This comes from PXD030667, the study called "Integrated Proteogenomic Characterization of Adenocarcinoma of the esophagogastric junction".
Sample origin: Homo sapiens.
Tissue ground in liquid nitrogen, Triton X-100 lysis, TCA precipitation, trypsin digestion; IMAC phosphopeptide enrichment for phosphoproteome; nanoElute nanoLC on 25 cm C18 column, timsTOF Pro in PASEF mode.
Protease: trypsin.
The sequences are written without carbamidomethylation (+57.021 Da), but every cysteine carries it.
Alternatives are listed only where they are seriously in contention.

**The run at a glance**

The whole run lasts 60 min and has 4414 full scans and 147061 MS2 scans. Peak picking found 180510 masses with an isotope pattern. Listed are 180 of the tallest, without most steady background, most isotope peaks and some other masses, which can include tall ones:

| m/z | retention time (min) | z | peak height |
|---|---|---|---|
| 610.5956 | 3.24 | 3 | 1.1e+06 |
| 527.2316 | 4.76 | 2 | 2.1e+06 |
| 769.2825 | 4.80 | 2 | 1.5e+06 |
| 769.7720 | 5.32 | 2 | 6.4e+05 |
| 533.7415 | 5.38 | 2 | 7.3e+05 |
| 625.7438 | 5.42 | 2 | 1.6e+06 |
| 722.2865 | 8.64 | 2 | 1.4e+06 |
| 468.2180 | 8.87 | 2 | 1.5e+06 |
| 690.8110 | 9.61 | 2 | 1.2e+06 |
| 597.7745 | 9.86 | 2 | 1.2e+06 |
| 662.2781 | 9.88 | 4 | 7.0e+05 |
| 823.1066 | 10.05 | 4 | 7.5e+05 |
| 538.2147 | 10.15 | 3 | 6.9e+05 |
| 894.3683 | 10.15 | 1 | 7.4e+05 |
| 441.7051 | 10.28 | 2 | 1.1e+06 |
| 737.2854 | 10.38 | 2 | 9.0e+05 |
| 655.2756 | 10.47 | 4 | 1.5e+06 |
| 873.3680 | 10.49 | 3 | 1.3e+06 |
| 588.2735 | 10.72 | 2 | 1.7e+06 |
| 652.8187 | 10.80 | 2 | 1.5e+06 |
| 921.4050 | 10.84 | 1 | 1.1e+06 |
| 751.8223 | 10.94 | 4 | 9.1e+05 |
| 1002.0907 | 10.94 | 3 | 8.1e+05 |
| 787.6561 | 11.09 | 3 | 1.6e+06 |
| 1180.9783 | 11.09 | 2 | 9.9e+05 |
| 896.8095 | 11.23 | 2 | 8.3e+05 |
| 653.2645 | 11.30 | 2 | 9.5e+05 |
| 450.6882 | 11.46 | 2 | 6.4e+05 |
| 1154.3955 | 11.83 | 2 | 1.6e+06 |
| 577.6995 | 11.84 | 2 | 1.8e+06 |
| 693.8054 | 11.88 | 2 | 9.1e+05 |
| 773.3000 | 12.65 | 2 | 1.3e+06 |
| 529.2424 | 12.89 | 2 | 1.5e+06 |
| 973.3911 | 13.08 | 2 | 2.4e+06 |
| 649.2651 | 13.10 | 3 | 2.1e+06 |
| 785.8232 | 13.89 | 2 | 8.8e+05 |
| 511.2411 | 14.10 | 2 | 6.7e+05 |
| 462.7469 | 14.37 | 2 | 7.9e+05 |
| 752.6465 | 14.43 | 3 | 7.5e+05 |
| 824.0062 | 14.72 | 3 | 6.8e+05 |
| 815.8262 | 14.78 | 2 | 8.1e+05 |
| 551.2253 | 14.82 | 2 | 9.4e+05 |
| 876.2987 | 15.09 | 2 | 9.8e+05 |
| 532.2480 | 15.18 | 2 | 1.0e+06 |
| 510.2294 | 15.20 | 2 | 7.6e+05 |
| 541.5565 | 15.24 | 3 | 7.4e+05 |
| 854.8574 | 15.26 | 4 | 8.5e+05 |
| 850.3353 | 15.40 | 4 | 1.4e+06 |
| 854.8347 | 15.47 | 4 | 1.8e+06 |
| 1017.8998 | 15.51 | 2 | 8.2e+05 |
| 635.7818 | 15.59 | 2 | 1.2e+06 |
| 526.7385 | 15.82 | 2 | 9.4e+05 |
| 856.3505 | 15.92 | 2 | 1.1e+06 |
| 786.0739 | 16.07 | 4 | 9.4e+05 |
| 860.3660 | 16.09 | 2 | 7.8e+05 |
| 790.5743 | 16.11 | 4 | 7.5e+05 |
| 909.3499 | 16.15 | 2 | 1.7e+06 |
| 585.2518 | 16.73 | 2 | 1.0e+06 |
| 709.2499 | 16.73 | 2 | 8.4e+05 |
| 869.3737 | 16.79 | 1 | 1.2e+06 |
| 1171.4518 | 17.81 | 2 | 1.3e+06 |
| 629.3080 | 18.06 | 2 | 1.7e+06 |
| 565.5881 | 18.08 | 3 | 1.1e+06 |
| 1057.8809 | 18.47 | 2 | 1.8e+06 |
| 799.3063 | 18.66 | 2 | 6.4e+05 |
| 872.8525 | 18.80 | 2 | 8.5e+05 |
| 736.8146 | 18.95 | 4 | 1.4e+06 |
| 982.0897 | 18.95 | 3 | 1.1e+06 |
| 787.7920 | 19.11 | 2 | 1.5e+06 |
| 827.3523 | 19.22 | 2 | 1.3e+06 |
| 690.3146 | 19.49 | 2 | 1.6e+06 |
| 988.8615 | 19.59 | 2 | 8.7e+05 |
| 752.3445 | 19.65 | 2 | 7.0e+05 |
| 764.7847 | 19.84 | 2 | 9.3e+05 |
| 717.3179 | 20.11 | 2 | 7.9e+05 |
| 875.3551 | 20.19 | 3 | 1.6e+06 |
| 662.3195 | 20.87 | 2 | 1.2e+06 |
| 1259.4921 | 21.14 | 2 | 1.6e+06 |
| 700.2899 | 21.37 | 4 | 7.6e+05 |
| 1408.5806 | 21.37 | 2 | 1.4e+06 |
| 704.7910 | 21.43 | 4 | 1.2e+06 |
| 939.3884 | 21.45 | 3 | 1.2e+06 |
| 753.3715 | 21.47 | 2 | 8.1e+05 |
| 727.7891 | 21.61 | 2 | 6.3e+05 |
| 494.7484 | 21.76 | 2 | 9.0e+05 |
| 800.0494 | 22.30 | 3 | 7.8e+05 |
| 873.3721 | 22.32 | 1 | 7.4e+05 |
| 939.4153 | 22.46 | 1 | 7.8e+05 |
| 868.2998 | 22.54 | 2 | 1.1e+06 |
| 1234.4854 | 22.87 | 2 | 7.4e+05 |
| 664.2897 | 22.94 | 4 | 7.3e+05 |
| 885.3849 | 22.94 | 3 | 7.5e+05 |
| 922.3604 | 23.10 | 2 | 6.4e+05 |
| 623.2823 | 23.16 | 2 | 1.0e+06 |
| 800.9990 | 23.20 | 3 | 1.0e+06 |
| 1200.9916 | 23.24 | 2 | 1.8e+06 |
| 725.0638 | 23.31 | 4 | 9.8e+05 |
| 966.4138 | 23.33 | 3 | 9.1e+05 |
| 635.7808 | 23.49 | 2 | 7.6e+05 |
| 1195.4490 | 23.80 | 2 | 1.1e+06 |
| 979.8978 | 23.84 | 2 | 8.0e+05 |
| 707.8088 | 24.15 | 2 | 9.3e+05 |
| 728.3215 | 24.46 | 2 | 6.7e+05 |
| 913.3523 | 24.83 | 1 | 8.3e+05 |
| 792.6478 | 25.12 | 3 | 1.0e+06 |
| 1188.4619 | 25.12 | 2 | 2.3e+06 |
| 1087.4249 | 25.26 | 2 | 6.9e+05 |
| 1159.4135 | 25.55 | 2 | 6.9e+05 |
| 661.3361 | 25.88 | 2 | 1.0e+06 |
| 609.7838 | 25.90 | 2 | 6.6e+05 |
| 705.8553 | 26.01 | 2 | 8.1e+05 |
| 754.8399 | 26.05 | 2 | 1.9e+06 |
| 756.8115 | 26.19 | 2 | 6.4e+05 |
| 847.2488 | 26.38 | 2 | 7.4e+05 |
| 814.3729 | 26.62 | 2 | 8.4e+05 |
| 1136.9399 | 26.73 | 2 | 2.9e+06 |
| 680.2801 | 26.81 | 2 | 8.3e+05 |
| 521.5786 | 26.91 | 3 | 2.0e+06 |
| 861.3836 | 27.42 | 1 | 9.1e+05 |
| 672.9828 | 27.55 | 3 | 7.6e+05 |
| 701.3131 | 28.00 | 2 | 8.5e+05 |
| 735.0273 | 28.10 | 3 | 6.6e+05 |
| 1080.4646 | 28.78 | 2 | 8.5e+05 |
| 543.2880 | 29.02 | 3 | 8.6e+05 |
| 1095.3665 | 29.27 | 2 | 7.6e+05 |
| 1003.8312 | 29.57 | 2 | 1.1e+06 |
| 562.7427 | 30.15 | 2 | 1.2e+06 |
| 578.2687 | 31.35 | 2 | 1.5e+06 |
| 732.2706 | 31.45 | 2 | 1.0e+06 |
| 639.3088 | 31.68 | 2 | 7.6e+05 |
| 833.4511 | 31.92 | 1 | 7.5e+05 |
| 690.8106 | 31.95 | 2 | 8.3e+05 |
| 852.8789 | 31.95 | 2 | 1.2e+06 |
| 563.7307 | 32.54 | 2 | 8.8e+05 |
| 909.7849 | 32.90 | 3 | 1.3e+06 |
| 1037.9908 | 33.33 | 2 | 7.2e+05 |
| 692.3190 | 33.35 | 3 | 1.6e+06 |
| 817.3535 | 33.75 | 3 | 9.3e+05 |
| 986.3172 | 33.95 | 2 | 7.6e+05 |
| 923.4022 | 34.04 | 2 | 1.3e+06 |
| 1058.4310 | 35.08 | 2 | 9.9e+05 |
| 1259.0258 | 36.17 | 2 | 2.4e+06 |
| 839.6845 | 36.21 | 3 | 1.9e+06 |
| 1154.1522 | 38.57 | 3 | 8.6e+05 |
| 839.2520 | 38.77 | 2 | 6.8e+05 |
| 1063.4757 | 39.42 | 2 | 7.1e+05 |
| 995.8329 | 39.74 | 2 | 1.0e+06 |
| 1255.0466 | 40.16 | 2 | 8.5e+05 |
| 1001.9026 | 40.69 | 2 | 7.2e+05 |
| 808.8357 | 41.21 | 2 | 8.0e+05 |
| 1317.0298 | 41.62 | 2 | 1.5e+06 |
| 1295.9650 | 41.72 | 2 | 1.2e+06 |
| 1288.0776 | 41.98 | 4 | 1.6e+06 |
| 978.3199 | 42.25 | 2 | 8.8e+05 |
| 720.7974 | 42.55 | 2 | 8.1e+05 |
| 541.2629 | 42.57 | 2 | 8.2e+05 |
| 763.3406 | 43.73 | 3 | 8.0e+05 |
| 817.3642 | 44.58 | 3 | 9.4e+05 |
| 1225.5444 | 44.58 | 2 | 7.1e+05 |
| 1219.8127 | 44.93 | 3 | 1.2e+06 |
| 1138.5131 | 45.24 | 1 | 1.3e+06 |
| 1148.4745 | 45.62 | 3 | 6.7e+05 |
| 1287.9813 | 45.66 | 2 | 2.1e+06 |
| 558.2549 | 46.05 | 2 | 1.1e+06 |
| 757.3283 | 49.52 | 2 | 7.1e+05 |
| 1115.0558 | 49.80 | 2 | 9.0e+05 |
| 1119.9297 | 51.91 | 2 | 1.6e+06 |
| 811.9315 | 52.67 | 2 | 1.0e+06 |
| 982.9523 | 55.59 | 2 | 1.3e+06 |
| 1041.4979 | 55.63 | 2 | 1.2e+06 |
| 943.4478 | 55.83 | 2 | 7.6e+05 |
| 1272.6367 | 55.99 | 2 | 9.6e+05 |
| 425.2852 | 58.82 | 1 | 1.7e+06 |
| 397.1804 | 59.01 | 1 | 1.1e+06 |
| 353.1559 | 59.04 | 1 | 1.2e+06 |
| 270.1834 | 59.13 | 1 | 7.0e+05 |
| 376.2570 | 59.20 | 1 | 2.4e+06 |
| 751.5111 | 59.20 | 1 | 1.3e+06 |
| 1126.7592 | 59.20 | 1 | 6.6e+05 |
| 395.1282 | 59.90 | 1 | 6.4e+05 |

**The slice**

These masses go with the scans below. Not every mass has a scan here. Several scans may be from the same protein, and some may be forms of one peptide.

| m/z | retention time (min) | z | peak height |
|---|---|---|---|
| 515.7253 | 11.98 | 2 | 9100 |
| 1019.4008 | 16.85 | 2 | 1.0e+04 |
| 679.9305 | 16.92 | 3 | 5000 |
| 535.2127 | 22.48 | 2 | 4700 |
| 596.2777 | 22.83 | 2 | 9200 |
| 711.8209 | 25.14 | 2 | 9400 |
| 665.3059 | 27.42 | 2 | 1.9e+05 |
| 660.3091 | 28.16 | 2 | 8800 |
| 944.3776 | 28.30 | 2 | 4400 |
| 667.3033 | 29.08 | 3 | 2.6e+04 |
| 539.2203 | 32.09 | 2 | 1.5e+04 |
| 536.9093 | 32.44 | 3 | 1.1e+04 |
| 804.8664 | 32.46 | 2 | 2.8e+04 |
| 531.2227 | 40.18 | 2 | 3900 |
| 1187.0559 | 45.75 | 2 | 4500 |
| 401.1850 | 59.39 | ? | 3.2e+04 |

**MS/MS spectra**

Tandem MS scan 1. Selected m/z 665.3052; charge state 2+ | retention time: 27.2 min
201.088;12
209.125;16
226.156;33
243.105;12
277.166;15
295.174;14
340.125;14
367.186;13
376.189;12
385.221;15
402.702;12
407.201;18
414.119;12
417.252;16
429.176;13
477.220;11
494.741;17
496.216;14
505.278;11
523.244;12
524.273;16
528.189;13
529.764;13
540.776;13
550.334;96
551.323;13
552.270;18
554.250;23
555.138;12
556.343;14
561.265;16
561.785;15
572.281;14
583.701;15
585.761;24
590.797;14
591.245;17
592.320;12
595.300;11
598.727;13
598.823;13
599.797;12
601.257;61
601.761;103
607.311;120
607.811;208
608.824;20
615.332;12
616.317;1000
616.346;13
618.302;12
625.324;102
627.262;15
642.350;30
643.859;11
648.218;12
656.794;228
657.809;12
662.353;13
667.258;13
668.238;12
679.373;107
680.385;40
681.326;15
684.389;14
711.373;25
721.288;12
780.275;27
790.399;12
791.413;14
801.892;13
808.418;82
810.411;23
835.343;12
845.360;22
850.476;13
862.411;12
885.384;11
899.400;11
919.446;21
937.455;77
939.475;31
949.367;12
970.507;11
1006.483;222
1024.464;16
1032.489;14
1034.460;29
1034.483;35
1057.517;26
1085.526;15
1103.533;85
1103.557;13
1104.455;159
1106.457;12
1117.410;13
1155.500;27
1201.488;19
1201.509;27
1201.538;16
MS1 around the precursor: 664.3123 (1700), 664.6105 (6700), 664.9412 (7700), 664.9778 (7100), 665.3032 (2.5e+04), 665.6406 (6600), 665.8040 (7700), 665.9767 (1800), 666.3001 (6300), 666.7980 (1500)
Putative peptide: KPS(ph)EEEYVIR, 0.99
Matched peaks: 550.334 y4, 679.373 y5, 808.418 y6, 937.455 y7, 1104.455 y8, 1201.509 y9, 601.257 y9++, 226.156 b2, 780.275 b6, 1155.500 b9, 662.353 y5-NH3, 790.399 y6-H2O, 919.446 y7-H2O, 1006.483 y8-H3PO4, 1103.533 y9-H3PO4, 552.270 y9-H3PO4++, 209.125 b2-NH3, 295.174 b3-H3PO4, 845.360 b7-H3PO4, 1057.517 b9-H3PO4, 616.317 precursor-H3PO4++, 656.794 precursor-NH3++

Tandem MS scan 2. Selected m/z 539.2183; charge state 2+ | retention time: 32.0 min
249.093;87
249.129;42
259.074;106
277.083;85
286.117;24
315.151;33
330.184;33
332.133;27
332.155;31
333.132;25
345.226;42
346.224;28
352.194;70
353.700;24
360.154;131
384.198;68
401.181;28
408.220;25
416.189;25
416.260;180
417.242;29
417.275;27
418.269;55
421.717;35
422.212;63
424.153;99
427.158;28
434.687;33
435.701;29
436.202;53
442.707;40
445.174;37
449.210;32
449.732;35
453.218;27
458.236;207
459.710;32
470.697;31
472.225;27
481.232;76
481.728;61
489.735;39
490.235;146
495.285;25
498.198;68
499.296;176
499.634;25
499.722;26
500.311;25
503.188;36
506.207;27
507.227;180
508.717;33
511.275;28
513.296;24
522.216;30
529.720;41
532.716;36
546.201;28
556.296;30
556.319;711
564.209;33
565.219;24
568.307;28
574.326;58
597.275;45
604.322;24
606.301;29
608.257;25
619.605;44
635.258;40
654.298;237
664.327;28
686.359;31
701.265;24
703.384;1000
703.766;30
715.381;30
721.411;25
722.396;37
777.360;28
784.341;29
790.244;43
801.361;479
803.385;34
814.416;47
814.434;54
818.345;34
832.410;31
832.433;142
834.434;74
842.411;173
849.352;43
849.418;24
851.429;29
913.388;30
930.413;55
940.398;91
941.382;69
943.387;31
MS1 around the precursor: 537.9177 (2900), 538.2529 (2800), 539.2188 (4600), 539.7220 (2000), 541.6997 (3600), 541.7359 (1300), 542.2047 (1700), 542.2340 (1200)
Putative peptide: M(ox)EFGT(ph)AGLR, 0.99
Matched peaks: 345.226 y3, 416.260 y4, 597.275 y5, 654.298 y6, 801.361 y7, 401.181 y7++, 930.413 y8, 277.083 b2, 424.153 b3, 790.244 b7, 499.296 y5-H3PO4, 556.319 y6-H3PO4, 703.384 y7-H3PO4, 784.341 y7-NH3, 352.194 y7-H3PO4++, 832.433 y8-H3PO4, 913.388 y8-NH3, 259.074 b2-H2O, 360.154 b3-CH4SO, 564.209 b5-H3PO4, 635.258 b6-H3PO4, 249.093 a2, 490.235 precursor-H3PO4++, 507.227 precursor-CH4SO++

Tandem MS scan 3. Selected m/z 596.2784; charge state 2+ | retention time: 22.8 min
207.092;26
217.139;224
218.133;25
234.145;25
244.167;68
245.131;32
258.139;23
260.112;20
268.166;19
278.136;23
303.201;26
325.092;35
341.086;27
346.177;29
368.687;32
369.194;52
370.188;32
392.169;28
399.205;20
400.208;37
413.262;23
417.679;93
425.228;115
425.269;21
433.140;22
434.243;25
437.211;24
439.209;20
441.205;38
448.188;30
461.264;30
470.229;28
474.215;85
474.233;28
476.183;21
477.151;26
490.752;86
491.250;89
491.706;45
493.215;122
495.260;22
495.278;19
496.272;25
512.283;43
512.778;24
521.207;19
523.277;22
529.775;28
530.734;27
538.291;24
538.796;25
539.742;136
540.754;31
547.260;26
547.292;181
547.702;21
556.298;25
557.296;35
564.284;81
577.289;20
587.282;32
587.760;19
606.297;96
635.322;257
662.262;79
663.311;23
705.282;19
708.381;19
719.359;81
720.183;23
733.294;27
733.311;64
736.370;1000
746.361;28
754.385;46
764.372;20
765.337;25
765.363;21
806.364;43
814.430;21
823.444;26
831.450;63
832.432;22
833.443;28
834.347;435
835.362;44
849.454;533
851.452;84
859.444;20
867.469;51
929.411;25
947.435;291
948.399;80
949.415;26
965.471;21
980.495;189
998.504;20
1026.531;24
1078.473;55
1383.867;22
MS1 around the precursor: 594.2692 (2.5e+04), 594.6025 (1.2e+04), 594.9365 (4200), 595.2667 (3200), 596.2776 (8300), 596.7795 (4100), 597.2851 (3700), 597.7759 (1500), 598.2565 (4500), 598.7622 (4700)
Putative peptide: IMITAS(ph)HNPK, 0.99
Matched peaks: 244.167 y2, 495.260 y4, 662.262 y5, 733.311 y6, 947.435 y8, 474.215 y8++, 1078.473 y9, 539.742 y9++, 245.131 b2, 834.347 b7, 417.679 b7++, 948.399 b8, 564.284 y5-H3PO4, 635.322 y6-H3PO4, 849.454 y8-H3PO4, 929.411 y8-H2O, 425.228 y8-H3PO4++, 980.495 y9-H3PO4, 490.752 y9-H3PO4++, 530.734 y9-H2O++, 512.283 b5-H2O, 736.370 b7-H3PO4, 368.687 b7-H3PO4++, 474.233 b9-H3PO4++, 217.139 a2, 806.364 a7, 547.292 precursor-H3PO4++, 587.282 precursor-H2O++, 587.760 precursor-NH3++, 346.177 internal-MIT, 477.151 internal-TAS(ph)H, 491.250 y9-H3PO4++ M+1

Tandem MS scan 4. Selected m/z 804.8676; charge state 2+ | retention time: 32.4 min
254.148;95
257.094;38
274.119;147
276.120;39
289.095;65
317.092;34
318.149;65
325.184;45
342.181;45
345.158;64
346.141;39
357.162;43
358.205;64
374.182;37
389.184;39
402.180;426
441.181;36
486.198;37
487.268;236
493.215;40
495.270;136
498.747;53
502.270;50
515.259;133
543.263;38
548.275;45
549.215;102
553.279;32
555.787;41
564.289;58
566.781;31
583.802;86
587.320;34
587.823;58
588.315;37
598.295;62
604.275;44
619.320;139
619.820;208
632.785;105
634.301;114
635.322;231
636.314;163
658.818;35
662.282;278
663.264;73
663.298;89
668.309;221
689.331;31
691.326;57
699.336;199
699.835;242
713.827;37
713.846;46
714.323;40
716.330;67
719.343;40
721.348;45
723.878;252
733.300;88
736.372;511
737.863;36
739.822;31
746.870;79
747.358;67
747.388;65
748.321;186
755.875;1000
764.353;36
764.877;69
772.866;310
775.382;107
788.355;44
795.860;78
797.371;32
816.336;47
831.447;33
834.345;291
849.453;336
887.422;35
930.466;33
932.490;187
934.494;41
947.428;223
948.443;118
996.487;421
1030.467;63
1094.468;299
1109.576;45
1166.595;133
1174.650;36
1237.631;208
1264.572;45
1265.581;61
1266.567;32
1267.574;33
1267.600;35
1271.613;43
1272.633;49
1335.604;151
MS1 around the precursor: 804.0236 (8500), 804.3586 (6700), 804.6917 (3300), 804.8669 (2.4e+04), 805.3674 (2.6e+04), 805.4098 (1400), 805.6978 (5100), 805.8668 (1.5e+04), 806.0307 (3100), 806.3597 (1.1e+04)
Against scan 3, the neutral mass is about 417.18 Da heavier. The peaks in common include that scan's y4, y6 and y8. Moved by the same mass, divided by the ion's charge: scan 3's y9++ to 748.321 (y13++ here).
Putative peptide: LCAGIM(ox)ITAS(ph)HNPK, 0.99
Matched peaks: 358.205 y3, 495.270 y4, 733.300 y6, 834.345 y7, 947.428 y8, 1094.468 y9, 604.275 y10++, 1264.572 y11, 632.785 y11++, 1335.604 y12, 668.309 y12++, 748.321 y13++, 274.119 b2, 345.158 b3, 402.180 b4, 515.259 b5, 775.382 b7, 564.289 y5-H3PO4, 635.322 y6-H3PO4, 736.372 y7-H3PO4, 816.336 y7-H2O, 849.453 y8-H3PO4, 996.487 y9-H3PO4, 1030.467 y9-CH4SO, 498.747 y9-H3PO4++, 1109.576 y10-H3PO4, 1166.595 y11-H3PO4, 583.802 y11-H3PO4++, 1237.631 y12-H3PO4, 1271.613 y12-CH4SO, 619.320 y12-H3PO4++, 699.336 y13-H3PO4++, 739.822 y13-NH3++, 598.295 b6-CH4SO, 1267.600 b12-H3PO4, 634.301 b12-H3PO4++, 374.182 a4, 487.268 a5, 747.388 a7, 755.875 precursor-H3PO4++, 772.866 precursor-CH4SO++, 795.860 precursor-H2O++, 289.095 internal-CAG, 318.149 internal-GIM(ox), 389.184 internal-AGIM(ox), 619.820 y12-H3PO4++ M+1, 699.835 y13-H3PO4++ M+1, 1265.581 y11 M+1

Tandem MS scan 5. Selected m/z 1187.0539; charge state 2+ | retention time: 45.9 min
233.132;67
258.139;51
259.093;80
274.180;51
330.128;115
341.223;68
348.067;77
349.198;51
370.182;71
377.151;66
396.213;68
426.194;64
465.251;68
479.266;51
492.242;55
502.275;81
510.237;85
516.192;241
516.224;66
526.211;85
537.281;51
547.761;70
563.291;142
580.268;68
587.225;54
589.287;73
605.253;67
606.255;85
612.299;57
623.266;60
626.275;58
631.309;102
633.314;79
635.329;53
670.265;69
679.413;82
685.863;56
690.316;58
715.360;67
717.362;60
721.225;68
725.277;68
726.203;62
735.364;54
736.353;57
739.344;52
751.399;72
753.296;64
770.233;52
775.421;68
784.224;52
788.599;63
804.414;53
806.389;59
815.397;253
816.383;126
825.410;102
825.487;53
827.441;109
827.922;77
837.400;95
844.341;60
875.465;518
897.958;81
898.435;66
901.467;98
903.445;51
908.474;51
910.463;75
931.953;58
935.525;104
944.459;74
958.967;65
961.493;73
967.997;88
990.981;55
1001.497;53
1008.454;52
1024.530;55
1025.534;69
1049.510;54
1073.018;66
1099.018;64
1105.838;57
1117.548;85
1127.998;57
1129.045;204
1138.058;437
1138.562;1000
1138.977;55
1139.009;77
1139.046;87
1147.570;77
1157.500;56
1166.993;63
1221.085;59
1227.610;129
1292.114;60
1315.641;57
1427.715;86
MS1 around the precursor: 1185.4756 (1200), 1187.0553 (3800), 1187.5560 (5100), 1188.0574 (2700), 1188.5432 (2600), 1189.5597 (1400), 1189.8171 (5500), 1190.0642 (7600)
Putative peptide: (ac)-ADLDS(ph)PPKLSGVQQPSEGVGGGR, 0.90
Matched peaks: 502.275 y6, 631.309 y7, 815.397 y9, 1227.610 y13, 1427.715 y15, 875.465 y18++, 958.967 y19++, 1073.018 y21++, 526.211 b5-H3PO4, 623.266 b6-H3PO4, 961.493 b9-H3PO4, 1138.058 precursor-H3PO4++, 1138.562 precursor-H3PO4++ M+1

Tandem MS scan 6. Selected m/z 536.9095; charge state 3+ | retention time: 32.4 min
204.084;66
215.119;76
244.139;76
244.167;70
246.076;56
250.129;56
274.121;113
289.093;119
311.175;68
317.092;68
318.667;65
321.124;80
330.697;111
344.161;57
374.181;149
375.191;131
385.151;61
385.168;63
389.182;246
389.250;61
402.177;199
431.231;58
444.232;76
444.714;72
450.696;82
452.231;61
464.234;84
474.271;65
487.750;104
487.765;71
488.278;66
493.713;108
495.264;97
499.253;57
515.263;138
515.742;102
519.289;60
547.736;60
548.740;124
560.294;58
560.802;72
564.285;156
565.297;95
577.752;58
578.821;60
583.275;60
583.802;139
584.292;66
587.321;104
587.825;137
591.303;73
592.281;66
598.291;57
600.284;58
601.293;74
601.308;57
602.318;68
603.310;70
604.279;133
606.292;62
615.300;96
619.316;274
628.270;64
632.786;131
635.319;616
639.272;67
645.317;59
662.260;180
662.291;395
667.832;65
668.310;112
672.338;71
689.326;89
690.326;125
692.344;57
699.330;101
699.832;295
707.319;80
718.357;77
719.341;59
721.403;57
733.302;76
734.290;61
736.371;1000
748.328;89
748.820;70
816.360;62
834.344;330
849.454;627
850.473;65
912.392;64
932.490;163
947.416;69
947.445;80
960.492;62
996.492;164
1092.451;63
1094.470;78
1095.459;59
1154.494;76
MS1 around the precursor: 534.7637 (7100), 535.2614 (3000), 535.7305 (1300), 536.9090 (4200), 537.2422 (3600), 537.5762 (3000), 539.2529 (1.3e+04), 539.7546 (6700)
Same neutral mass as scan 4, at another charge and at about the same time. Recurring here: scan 4's y6, y7, y8, y9, y10++, y11++, y12++ and y13++.
Putative peptide: LCAGIM(ox)ITAS(ph)HNPK, 0.99
Matched peaks: 244.167 y2, 495.264 y4, 662.260 y5, 733.302 y6, 834.344 y7, 947.445 y8, 1094.470 y9, 547.736 y9++, 604.279 y10++, 632.786 y11++, 668.310 y12++, 748.328 y13++, 274.121 b2, 402.177 b4, 515.263 b5, 662.291 b6, 564.285 y5-H3PO4, 635.319 y6-H3PO4, 736.371 y7-H3PO4, 849.454 y8-H3PO4, 996.492 y9-H3PO4, 583.802 y11-H3PO4++, 619.316 y12-H3PO4++, 699.330 y13-H3PO4++, 374.181 a4, 289.093 internal-CAG, 389.182 internal-AGIM(ox), 431.231 internal-GIM(ox)I

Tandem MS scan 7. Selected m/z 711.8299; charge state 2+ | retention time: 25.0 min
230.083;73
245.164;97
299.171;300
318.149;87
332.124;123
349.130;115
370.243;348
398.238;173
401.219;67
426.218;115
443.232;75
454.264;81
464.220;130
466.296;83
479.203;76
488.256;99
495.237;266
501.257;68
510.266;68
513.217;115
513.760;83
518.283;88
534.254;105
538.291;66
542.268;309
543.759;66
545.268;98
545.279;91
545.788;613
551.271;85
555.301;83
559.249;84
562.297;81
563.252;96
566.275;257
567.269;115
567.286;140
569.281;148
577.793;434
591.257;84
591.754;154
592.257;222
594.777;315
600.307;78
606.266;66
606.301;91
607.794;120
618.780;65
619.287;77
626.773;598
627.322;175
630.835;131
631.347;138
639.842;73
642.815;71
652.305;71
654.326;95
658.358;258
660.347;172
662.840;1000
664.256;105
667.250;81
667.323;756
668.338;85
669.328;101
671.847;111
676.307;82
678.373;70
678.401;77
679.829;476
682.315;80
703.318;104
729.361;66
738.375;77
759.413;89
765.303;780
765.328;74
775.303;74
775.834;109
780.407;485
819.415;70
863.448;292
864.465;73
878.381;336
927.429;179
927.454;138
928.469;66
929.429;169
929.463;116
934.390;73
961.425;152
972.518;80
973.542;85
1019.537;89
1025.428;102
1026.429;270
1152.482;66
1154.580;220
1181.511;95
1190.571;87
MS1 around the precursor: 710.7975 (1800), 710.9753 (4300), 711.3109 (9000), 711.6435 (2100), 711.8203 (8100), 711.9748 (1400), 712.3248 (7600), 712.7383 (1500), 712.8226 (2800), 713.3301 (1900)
Putative peptide: AVAGVM(ox)ITAS(ph)HNR, 0.99
Matched peaks: 426.218 y3, 664.256 y5, 765.303 y6, 878.381 y7, 1025.428 y8, 513.217 y8++, 1181.511 y10, 591.257 y10++, 626.773 y11++, 676.307 y12++, 299.171 b4, 398.238 b5, 545.279 b6, 658.358 b7, 759.413 b8, 495.237 y4-H3PO4, 566.275 y5-H3PO4, 667.323 y6-H3PO4, 780.407 y7-H3PO4, 927.454 y8-H3PO4, 961.425 y8-CH4SO, 464.220 y8-H3PO4++, 513.760 y9-H3PO4++, 542.268 y10-H3PO4++, 1154.580 y11-H3PO4, 577.793 y11-H3PO4++, 594.777 y11-CH4SO++, 627.322 y12-H3PO4++, 370.243 a5, 662.840 precursor-H3PO4++, 679.829 precursor-CH4SO++, 703.318 precursor-NH3++

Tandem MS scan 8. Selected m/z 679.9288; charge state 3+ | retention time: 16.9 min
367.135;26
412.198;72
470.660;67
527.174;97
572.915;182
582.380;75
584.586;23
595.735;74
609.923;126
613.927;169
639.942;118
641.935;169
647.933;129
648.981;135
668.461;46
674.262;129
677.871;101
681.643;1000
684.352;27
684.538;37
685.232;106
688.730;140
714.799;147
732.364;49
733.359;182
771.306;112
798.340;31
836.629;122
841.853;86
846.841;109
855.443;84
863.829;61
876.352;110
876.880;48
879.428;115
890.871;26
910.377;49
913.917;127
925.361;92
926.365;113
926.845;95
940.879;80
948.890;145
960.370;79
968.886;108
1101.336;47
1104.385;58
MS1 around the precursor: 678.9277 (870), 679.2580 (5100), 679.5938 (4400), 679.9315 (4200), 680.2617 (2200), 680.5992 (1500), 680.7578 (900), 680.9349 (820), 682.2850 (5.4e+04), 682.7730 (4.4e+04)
Putative peptide: TSS(ph)SSCSAHSSFSSTGQPR, 0.25; or TSSSSCSAHSS(ph)FSSTGQPR, 0.20; or TSSSSCSAHS(ph)SFSSTGQPR, 0.15; or TSSS(ph)SCSAHSSFSSTGQPR, 0.10; or other, 0.30
Matched peaks (first sequence): 732.364 y7, 879.428 y8, 798.340 y15++, 841.853 y16++, 925.361 y17++, 968.886 y18++, 960.370 y18-NH3++, 674.262 precursor-NH3+++

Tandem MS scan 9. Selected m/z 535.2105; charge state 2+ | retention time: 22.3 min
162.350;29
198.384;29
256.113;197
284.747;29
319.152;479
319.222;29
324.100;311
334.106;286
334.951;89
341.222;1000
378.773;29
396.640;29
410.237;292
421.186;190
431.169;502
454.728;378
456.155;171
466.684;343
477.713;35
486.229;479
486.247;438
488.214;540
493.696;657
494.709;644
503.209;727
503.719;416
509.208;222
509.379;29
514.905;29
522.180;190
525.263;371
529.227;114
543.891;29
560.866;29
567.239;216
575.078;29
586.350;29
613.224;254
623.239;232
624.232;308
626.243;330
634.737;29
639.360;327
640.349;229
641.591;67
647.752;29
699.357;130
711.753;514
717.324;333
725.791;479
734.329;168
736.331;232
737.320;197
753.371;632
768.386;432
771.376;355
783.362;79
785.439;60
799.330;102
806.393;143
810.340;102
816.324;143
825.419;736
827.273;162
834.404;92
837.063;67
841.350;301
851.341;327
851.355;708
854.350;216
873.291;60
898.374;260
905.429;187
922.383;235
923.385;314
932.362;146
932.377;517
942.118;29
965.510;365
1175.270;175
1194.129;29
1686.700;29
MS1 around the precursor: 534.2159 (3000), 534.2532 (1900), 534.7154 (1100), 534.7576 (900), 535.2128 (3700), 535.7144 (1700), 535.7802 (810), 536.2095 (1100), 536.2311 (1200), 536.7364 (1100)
Putative peptide: M(ox)ADLDS(ph)PPK, 0.99
Matched peaks: 341.222 y3, 623.239 y5, 736.331 y6, 851.355 y7, 922.383 y8, 334.106 b3, 410.237 y4-H3PO4, 525.263 y5-H3PO4, 753.371 y7-H3PO4, 486.229 precursor-H3PO4++

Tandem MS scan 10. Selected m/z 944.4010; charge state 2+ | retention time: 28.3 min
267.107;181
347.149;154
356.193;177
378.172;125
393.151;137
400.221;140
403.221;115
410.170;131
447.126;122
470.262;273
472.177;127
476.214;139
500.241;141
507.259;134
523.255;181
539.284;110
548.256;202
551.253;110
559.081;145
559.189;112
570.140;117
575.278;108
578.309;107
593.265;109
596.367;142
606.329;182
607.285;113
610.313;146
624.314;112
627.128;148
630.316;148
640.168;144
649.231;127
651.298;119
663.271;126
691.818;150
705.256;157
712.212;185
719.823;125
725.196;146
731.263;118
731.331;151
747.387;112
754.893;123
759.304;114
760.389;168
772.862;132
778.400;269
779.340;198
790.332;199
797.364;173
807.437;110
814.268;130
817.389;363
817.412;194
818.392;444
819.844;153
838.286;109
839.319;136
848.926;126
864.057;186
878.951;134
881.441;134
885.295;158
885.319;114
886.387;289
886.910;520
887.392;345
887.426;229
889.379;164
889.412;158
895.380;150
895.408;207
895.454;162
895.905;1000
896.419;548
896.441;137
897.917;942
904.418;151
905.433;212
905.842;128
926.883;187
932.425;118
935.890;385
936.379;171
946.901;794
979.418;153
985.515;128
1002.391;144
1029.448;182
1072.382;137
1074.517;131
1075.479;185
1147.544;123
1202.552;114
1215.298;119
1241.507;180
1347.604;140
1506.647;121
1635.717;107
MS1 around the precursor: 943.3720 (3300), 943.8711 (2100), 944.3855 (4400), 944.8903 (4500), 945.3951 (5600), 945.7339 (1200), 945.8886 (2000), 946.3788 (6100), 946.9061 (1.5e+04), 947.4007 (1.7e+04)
Putative peptide: KSS(ph)TGEASENGLEDIDR, 0.40; or KS(ph)STGEASENGLEDIDR, 0.35; or KSST(ph)GEASENGLEDIDR, 0.10; or other, 0.15
Matched peaks (first sequence): 760.389 y6, 817.412 y7, 1147.544 y10, 1347.604 y12, 1241.507 b12, 500.241 y4-H2O, 895.408 precursor-H3PO4++, 935.890 precursor-NH3++

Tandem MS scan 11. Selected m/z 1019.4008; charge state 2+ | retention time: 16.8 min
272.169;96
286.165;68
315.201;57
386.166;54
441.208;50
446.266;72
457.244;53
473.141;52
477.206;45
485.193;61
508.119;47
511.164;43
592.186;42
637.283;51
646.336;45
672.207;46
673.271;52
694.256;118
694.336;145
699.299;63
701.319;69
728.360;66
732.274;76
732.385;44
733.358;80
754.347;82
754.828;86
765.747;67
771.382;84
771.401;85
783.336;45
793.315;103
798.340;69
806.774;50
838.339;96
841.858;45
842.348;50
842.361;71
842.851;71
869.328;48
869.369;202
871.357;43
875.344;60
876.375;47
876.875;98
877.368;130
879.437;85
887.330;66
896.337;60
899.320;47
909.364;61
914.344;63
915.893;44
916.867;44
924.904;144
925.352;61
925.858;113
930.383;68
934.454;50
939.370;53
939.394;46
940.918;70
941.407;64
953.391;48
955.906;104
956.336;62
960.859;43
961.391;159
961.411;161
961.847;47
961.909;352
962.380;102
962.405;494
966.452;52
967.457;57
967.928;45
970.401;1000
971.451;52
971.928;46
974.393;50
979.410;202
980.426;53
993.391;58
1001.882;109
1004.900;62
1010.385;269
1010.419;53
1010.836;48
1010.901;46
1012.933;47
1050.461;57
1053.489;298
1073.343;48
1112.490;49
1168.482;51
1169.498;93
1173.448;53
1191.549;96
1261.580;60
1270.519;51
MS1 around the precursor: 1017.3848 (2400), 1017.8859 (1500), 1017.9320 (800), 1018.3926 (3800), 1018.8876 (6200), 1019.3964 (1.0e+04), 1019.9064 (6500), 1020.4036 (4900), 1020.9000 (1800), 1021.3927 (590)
Putative peptide: TSS(ph)SSCSAHSSFSSTGQPR, 0.50; or T(ph)SSSSCSAHSSFSSTGQPR, 0.30; or TSSS(ph)SCSAHSSFSSTGQPR, 0.10; or TS(ph)SSSCSAHSSFSSTGQPR, 0.05
Matched peaks (first sequence): 272.169 y2, 457.244 y4, 879.437 y8, 966.452 y9, 1053.489 y10, 1261.580 y12, 754.828 y14++, 798.340 y15++, 841.858 y16++, 925.352 y17++, 876.375 y17-H3PO4++, 887.330 b9-H3PO4, 970.401 precursor-H3PO4++, 1010.385 precursor-H2O++, 842.361 y16++ M+1, 876.875 y17-H3PO4++ M+1, 925.858 y17++ M+1, 967.457 y9 M+1

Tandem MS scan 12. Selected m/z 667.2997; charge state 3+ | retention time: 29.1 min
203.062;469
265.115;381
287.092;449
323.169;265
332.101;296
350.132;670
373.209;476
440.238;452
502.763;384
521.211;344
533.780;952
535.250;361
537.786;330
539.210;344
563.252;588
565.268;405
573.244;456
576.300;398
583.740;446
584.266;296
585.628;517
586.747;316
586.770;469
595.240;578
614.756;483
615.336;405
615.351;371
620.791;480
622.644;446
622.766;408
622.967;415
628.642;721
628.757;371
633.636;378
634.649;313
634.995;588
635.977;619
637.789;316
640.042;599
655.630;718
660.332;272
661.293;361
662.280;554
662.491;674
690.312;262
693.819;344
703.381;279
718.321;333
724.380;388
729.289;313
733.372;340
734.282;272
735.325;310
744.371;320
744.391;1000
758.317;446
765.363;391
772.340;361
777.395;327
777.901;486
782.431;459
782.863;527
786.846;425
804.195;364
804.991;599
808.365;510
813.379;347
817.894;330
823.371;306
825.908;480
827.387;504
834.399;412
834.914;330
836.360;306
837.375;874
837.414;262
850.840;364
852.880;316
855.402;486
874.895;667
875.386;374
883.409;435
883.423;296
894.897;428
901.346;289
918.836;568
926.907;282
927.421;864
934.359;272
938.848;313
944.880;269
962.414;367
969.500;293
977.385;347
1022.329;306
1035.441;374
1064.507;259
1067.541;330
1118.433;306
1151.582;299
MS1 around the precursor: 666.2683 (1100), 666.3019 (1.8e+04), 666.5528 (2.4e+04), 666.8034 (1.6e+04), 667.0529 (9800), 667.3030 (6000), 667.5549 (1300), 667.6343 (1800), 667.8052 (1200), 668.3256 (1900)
Putative peptide: FSDSTS(ph)KTPPQEELPTR, 0.35; or FSDS(ph)TSKTPPQEELPTR, 0.30; or FSDST(ph)SKTPPQEELPTR, 0.15; or FS(ph)DSTSKTPPQEELPTR, 0.10
Matched peaks (first sequence): 615.351 y5, 744.391 y6, 969.500 y8, 533.780 y9++, 883.409 y15++, 926.907 y16++, 350.132 b3, 934.359 b8, 628.757 b11++, 733.372 y13-H3PO4++, 834.399 y15-H3PO4++, 874.895 y15-NH3++, 735.325 b7-H3PO4, 765.363 b14-H3PO4++, 634.649 precursor-H3PO4+++, 661.293 precursor-H2O+++

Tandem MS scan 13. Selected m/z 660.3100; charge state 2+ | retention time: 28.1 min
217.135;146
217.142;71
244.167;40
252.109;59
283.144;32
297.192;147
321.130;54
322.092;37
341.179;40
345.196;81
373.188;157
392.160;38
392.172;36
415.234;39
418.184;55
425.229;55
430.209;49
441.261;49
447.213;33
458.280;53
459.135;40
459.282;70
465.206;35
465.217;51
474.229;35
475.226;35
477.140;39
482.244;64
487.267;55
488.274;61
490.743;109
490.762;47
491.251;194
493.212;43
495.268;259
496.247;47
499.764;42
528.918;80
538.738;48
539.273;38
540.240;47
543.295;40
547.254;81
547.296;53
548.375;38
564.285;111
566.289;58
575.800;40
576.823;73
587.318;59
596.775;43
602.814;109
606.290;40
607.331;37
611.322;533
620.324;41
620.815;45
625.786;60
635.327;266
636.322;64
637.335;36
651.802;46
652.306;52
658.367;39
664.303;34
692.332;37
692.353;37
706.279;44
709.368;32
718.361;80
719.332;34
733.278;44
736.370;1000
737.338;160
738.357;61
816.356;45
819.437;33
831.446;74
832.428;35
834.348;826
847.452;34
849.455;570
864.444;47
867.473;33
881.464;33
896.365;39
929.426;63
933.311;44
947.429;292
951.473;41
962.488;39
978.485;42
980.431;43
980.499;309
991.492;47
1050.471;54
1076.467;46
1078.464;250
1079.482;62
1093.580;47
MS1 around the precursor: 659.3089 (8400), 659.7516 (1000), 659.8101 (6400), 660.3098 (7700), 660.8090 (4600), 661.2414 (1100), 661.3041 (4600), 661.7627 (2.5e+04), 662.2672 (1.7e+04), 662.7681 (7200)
Compared with scan 3, the neutral mass is about 128.06 Da heavier. Shared peaks include scan 3's y2, y4, y8 and y9. Shifted by that mass: that scan's b2 to 373.188 (b4 here), b8 to 1076.467 (b10 here).
Putative peptide: AGIMITAS(ph)HNPK, 0.99
Matched peaks: 244.167 y2, 495.268 y4, 834.348 y7, 947.429 y8, 474.229 y8++, 1078.464 y9, 373.188 b4, 587.318 b6, 658.367 b7, 1076.467 b10, 538.738 b10++, 341.179 y3-NH3, 564.285 y5-H3PO4, 635.327 y6-H3PO4, 736.370 y7-H3PO4, 816.356 y7-H2O, 849.455 y8-H3PO4, 929.426 y8-H2O, 425.229 y8-H3PO4++, 465.217 y8-H2O++, 980.499 y9-H3PO4, 490.762 y9-H3PO4++, 1093.580 y10-H3PO4, 547.296 y10-H3PO4++, 575.800 y11-H3PO4++, 864.444 b9-H3PO4, 978.485 b10-H3PO4, 345.196 a4, 611.322 precursor-H3PO4++, 651.802 precursor-NH3++, 252.109 internal-HN, 652.306 precursor-NH3++ M+1

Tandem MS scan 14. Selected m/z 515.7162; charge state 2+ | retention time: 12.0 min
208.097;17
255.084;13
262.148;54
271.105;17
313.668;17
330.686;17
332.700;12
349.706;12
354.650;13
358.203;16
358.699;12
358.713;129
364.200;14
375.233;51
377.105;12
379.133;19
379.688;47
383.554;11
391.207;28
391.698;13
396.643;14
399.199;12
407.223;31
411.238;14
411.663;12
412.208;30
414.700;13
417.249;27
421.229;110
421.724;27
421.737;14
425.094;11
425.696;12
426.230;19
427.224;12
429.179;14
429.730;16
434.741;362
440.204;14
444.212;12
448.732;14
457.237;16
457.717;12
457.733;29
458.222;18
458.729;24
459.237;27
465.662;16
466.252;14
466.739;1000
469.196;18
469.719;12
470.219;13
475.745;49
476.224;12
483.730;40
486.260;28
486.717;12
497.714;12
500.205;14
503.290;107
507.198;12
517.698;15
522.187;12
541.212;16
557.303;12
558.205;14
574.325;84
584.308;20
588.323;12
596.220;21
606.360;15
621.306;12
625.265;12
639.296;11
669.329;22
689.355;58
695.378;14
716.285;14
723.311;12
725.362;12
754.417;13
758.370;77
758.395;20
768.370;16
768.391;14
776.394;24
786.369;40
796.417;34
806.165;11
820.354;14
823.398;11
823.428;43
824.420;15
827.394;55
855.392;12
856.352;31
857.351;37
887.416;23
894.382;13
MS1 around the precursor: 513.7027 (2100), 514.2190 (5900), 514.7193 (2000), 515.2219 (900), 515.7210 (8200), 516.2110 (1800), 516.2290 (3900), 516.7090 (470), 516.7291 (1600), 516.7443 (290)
Putative peptide: SSS(ph)DAQLSR, 0.90; or S(ph)SSDAQLSR, 0.05
Matched peaks (first sequence): 262.148 y2, 375.233 y3, 503.290 y4, 574.325 y5, 689.355 y6, 856.352 y7, 358.203 y3-NH3, 486.260 y4-NH3, 557.303 y5-NH3, 758.370 y7-H3PO4, 379.688 y7-H3PO4++, 507.198 precursor-NH3++

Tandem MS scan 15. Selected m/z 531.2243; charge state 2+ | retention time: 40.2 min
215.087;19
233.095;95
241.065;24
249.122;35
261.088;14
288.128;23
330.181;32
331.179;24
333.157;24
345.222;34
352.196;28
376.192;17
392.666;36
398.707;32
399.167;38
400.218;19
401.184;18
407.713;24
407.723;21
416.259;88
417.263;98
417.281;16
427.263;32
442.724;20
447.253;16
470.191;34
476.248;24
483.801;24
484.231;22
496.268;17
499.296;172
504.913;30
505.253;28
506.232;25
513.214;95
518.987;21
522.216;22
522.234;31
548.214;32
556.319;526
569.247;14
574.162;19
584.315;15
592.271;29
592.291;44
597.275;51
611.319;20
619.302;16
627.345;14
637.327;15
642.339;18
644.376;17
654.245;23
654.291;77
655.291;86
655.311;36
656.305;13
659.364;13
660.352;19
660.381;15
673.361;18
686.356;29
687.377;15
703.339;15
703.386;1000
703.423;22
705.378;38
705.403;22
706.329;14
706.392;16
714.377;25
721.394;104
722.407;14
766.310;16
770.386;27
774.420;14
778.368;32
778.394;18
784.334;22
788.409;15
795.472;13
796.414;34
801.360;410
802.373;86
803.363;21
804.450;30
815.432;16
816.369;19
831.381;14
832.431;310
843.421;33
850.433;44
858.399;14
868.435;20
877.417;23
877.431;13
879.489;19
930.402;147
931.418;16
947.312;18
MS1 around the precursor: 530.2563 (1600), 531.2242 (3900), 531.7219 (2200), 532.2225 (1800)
Compared with scan 2, the neutral mass is about 15.99 Da lighter. Shared peaks include scan 2's y3, y4, y5, y6, y7, y7++ and y8. Moved by the same mass: that scan's b2 to 261.088.
Putative peptide: MEFGT(ph)AGLR, 0.99
Matched peaks: 345.222 y3, 416.259 y4, 597.275 y5, 654.291 y6, 801.360 y7, 401.184 y7++, 930.402 y8, 261.088 b2, 499.296 y5-H3PO4, 556.319 y6-H3PO4, 703.386 y7-H3PO4, 784.334 y7-NH3, 352.196 y7-H3PO4++, 392.666 y7-NH3++, 832.431 y8-H3PO4, 548.214 b5-H3PO4, 233.095 a2, 522.216 precursor-H2O++

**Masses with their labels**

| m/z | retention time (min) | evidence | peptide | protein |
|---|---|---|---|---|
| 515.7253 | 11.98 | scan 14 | SSS(ph)DAQLSR (site uncertain) | TBC1D22B |
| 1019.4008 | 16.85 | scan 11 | TSS(ph)SSCSAHSSFSSTGQPR (site uncertain) | ARHGEF6 |
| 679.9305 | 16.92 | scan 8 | TSS(ph)SSCSAHSSFSSTGQPR (only a guess) | ARHGEF6, if the peptide is right |
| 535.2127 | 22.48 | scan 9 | M(ox)ADLDS(ph)PPK | COG4 |
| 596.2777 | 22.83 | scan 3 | IMITAS(ph)HNPK | PGM2 |
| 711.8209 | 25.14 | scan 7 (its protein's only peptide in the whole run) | AVAGVM(ox)ITAS(ph)HNR | PGM2L1 (rests on one peptide) |
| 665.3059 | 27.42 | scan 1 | KPS(ph)EEEYVIR | ARHGEF6 |
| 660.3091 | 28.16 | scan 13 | AGIMITAS(ph)HNPK | PGM2 |
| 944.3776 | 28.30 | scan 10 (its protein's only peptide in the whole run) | KSS(ph)TGEASENGLEDIDR (site uncertain) | TCF25 (rests on one peptide) |
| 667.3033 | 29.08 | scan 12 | FSDSTS(ph)KTPPQEELPTR (site uncertain) | RBBP8 |
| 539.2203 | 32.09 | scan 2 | M(ox)EFGT(ph)AGLR | PGM2 |
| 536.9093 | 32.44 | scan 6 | LCAGIM(ox)ITAS(ph)HNPK | PGM2 |
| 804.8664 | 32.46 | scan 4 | LCAGIM(ox)ITAS(ph)HNPK | PGM2 |
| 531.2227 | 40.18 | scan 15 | MEFGT(ph)AGLR | PGM2 |
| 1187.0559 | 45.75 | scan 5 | (ac)-ADLDS(ph)PPKLSGVQQPSEGVGGGR | COG4 |
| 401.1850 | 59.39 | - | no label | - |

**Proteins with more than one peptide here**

- Scans 1 and 11: 2 peptides of Rho guanine nucleotide exchange factor 6 (ARHGEF6, Q15052). These scans cover residues 559-577 and 638-647 of its 776 residues. Scan 8 may belong here too.
- Scans 2, 3, 4, 6, 13 and 15: 4 peptides of Phosphopentomutase (PGM2, Q96G03). These scans cover residues 55-63 and 156-169 of its 612 residues.
- Scans 5 and 9: 2 peptides of Conserved oligomeric Golgi complex subunit 4 (COG4, Q9H9E3). These scans cover residues 1-24 of its 785 residues.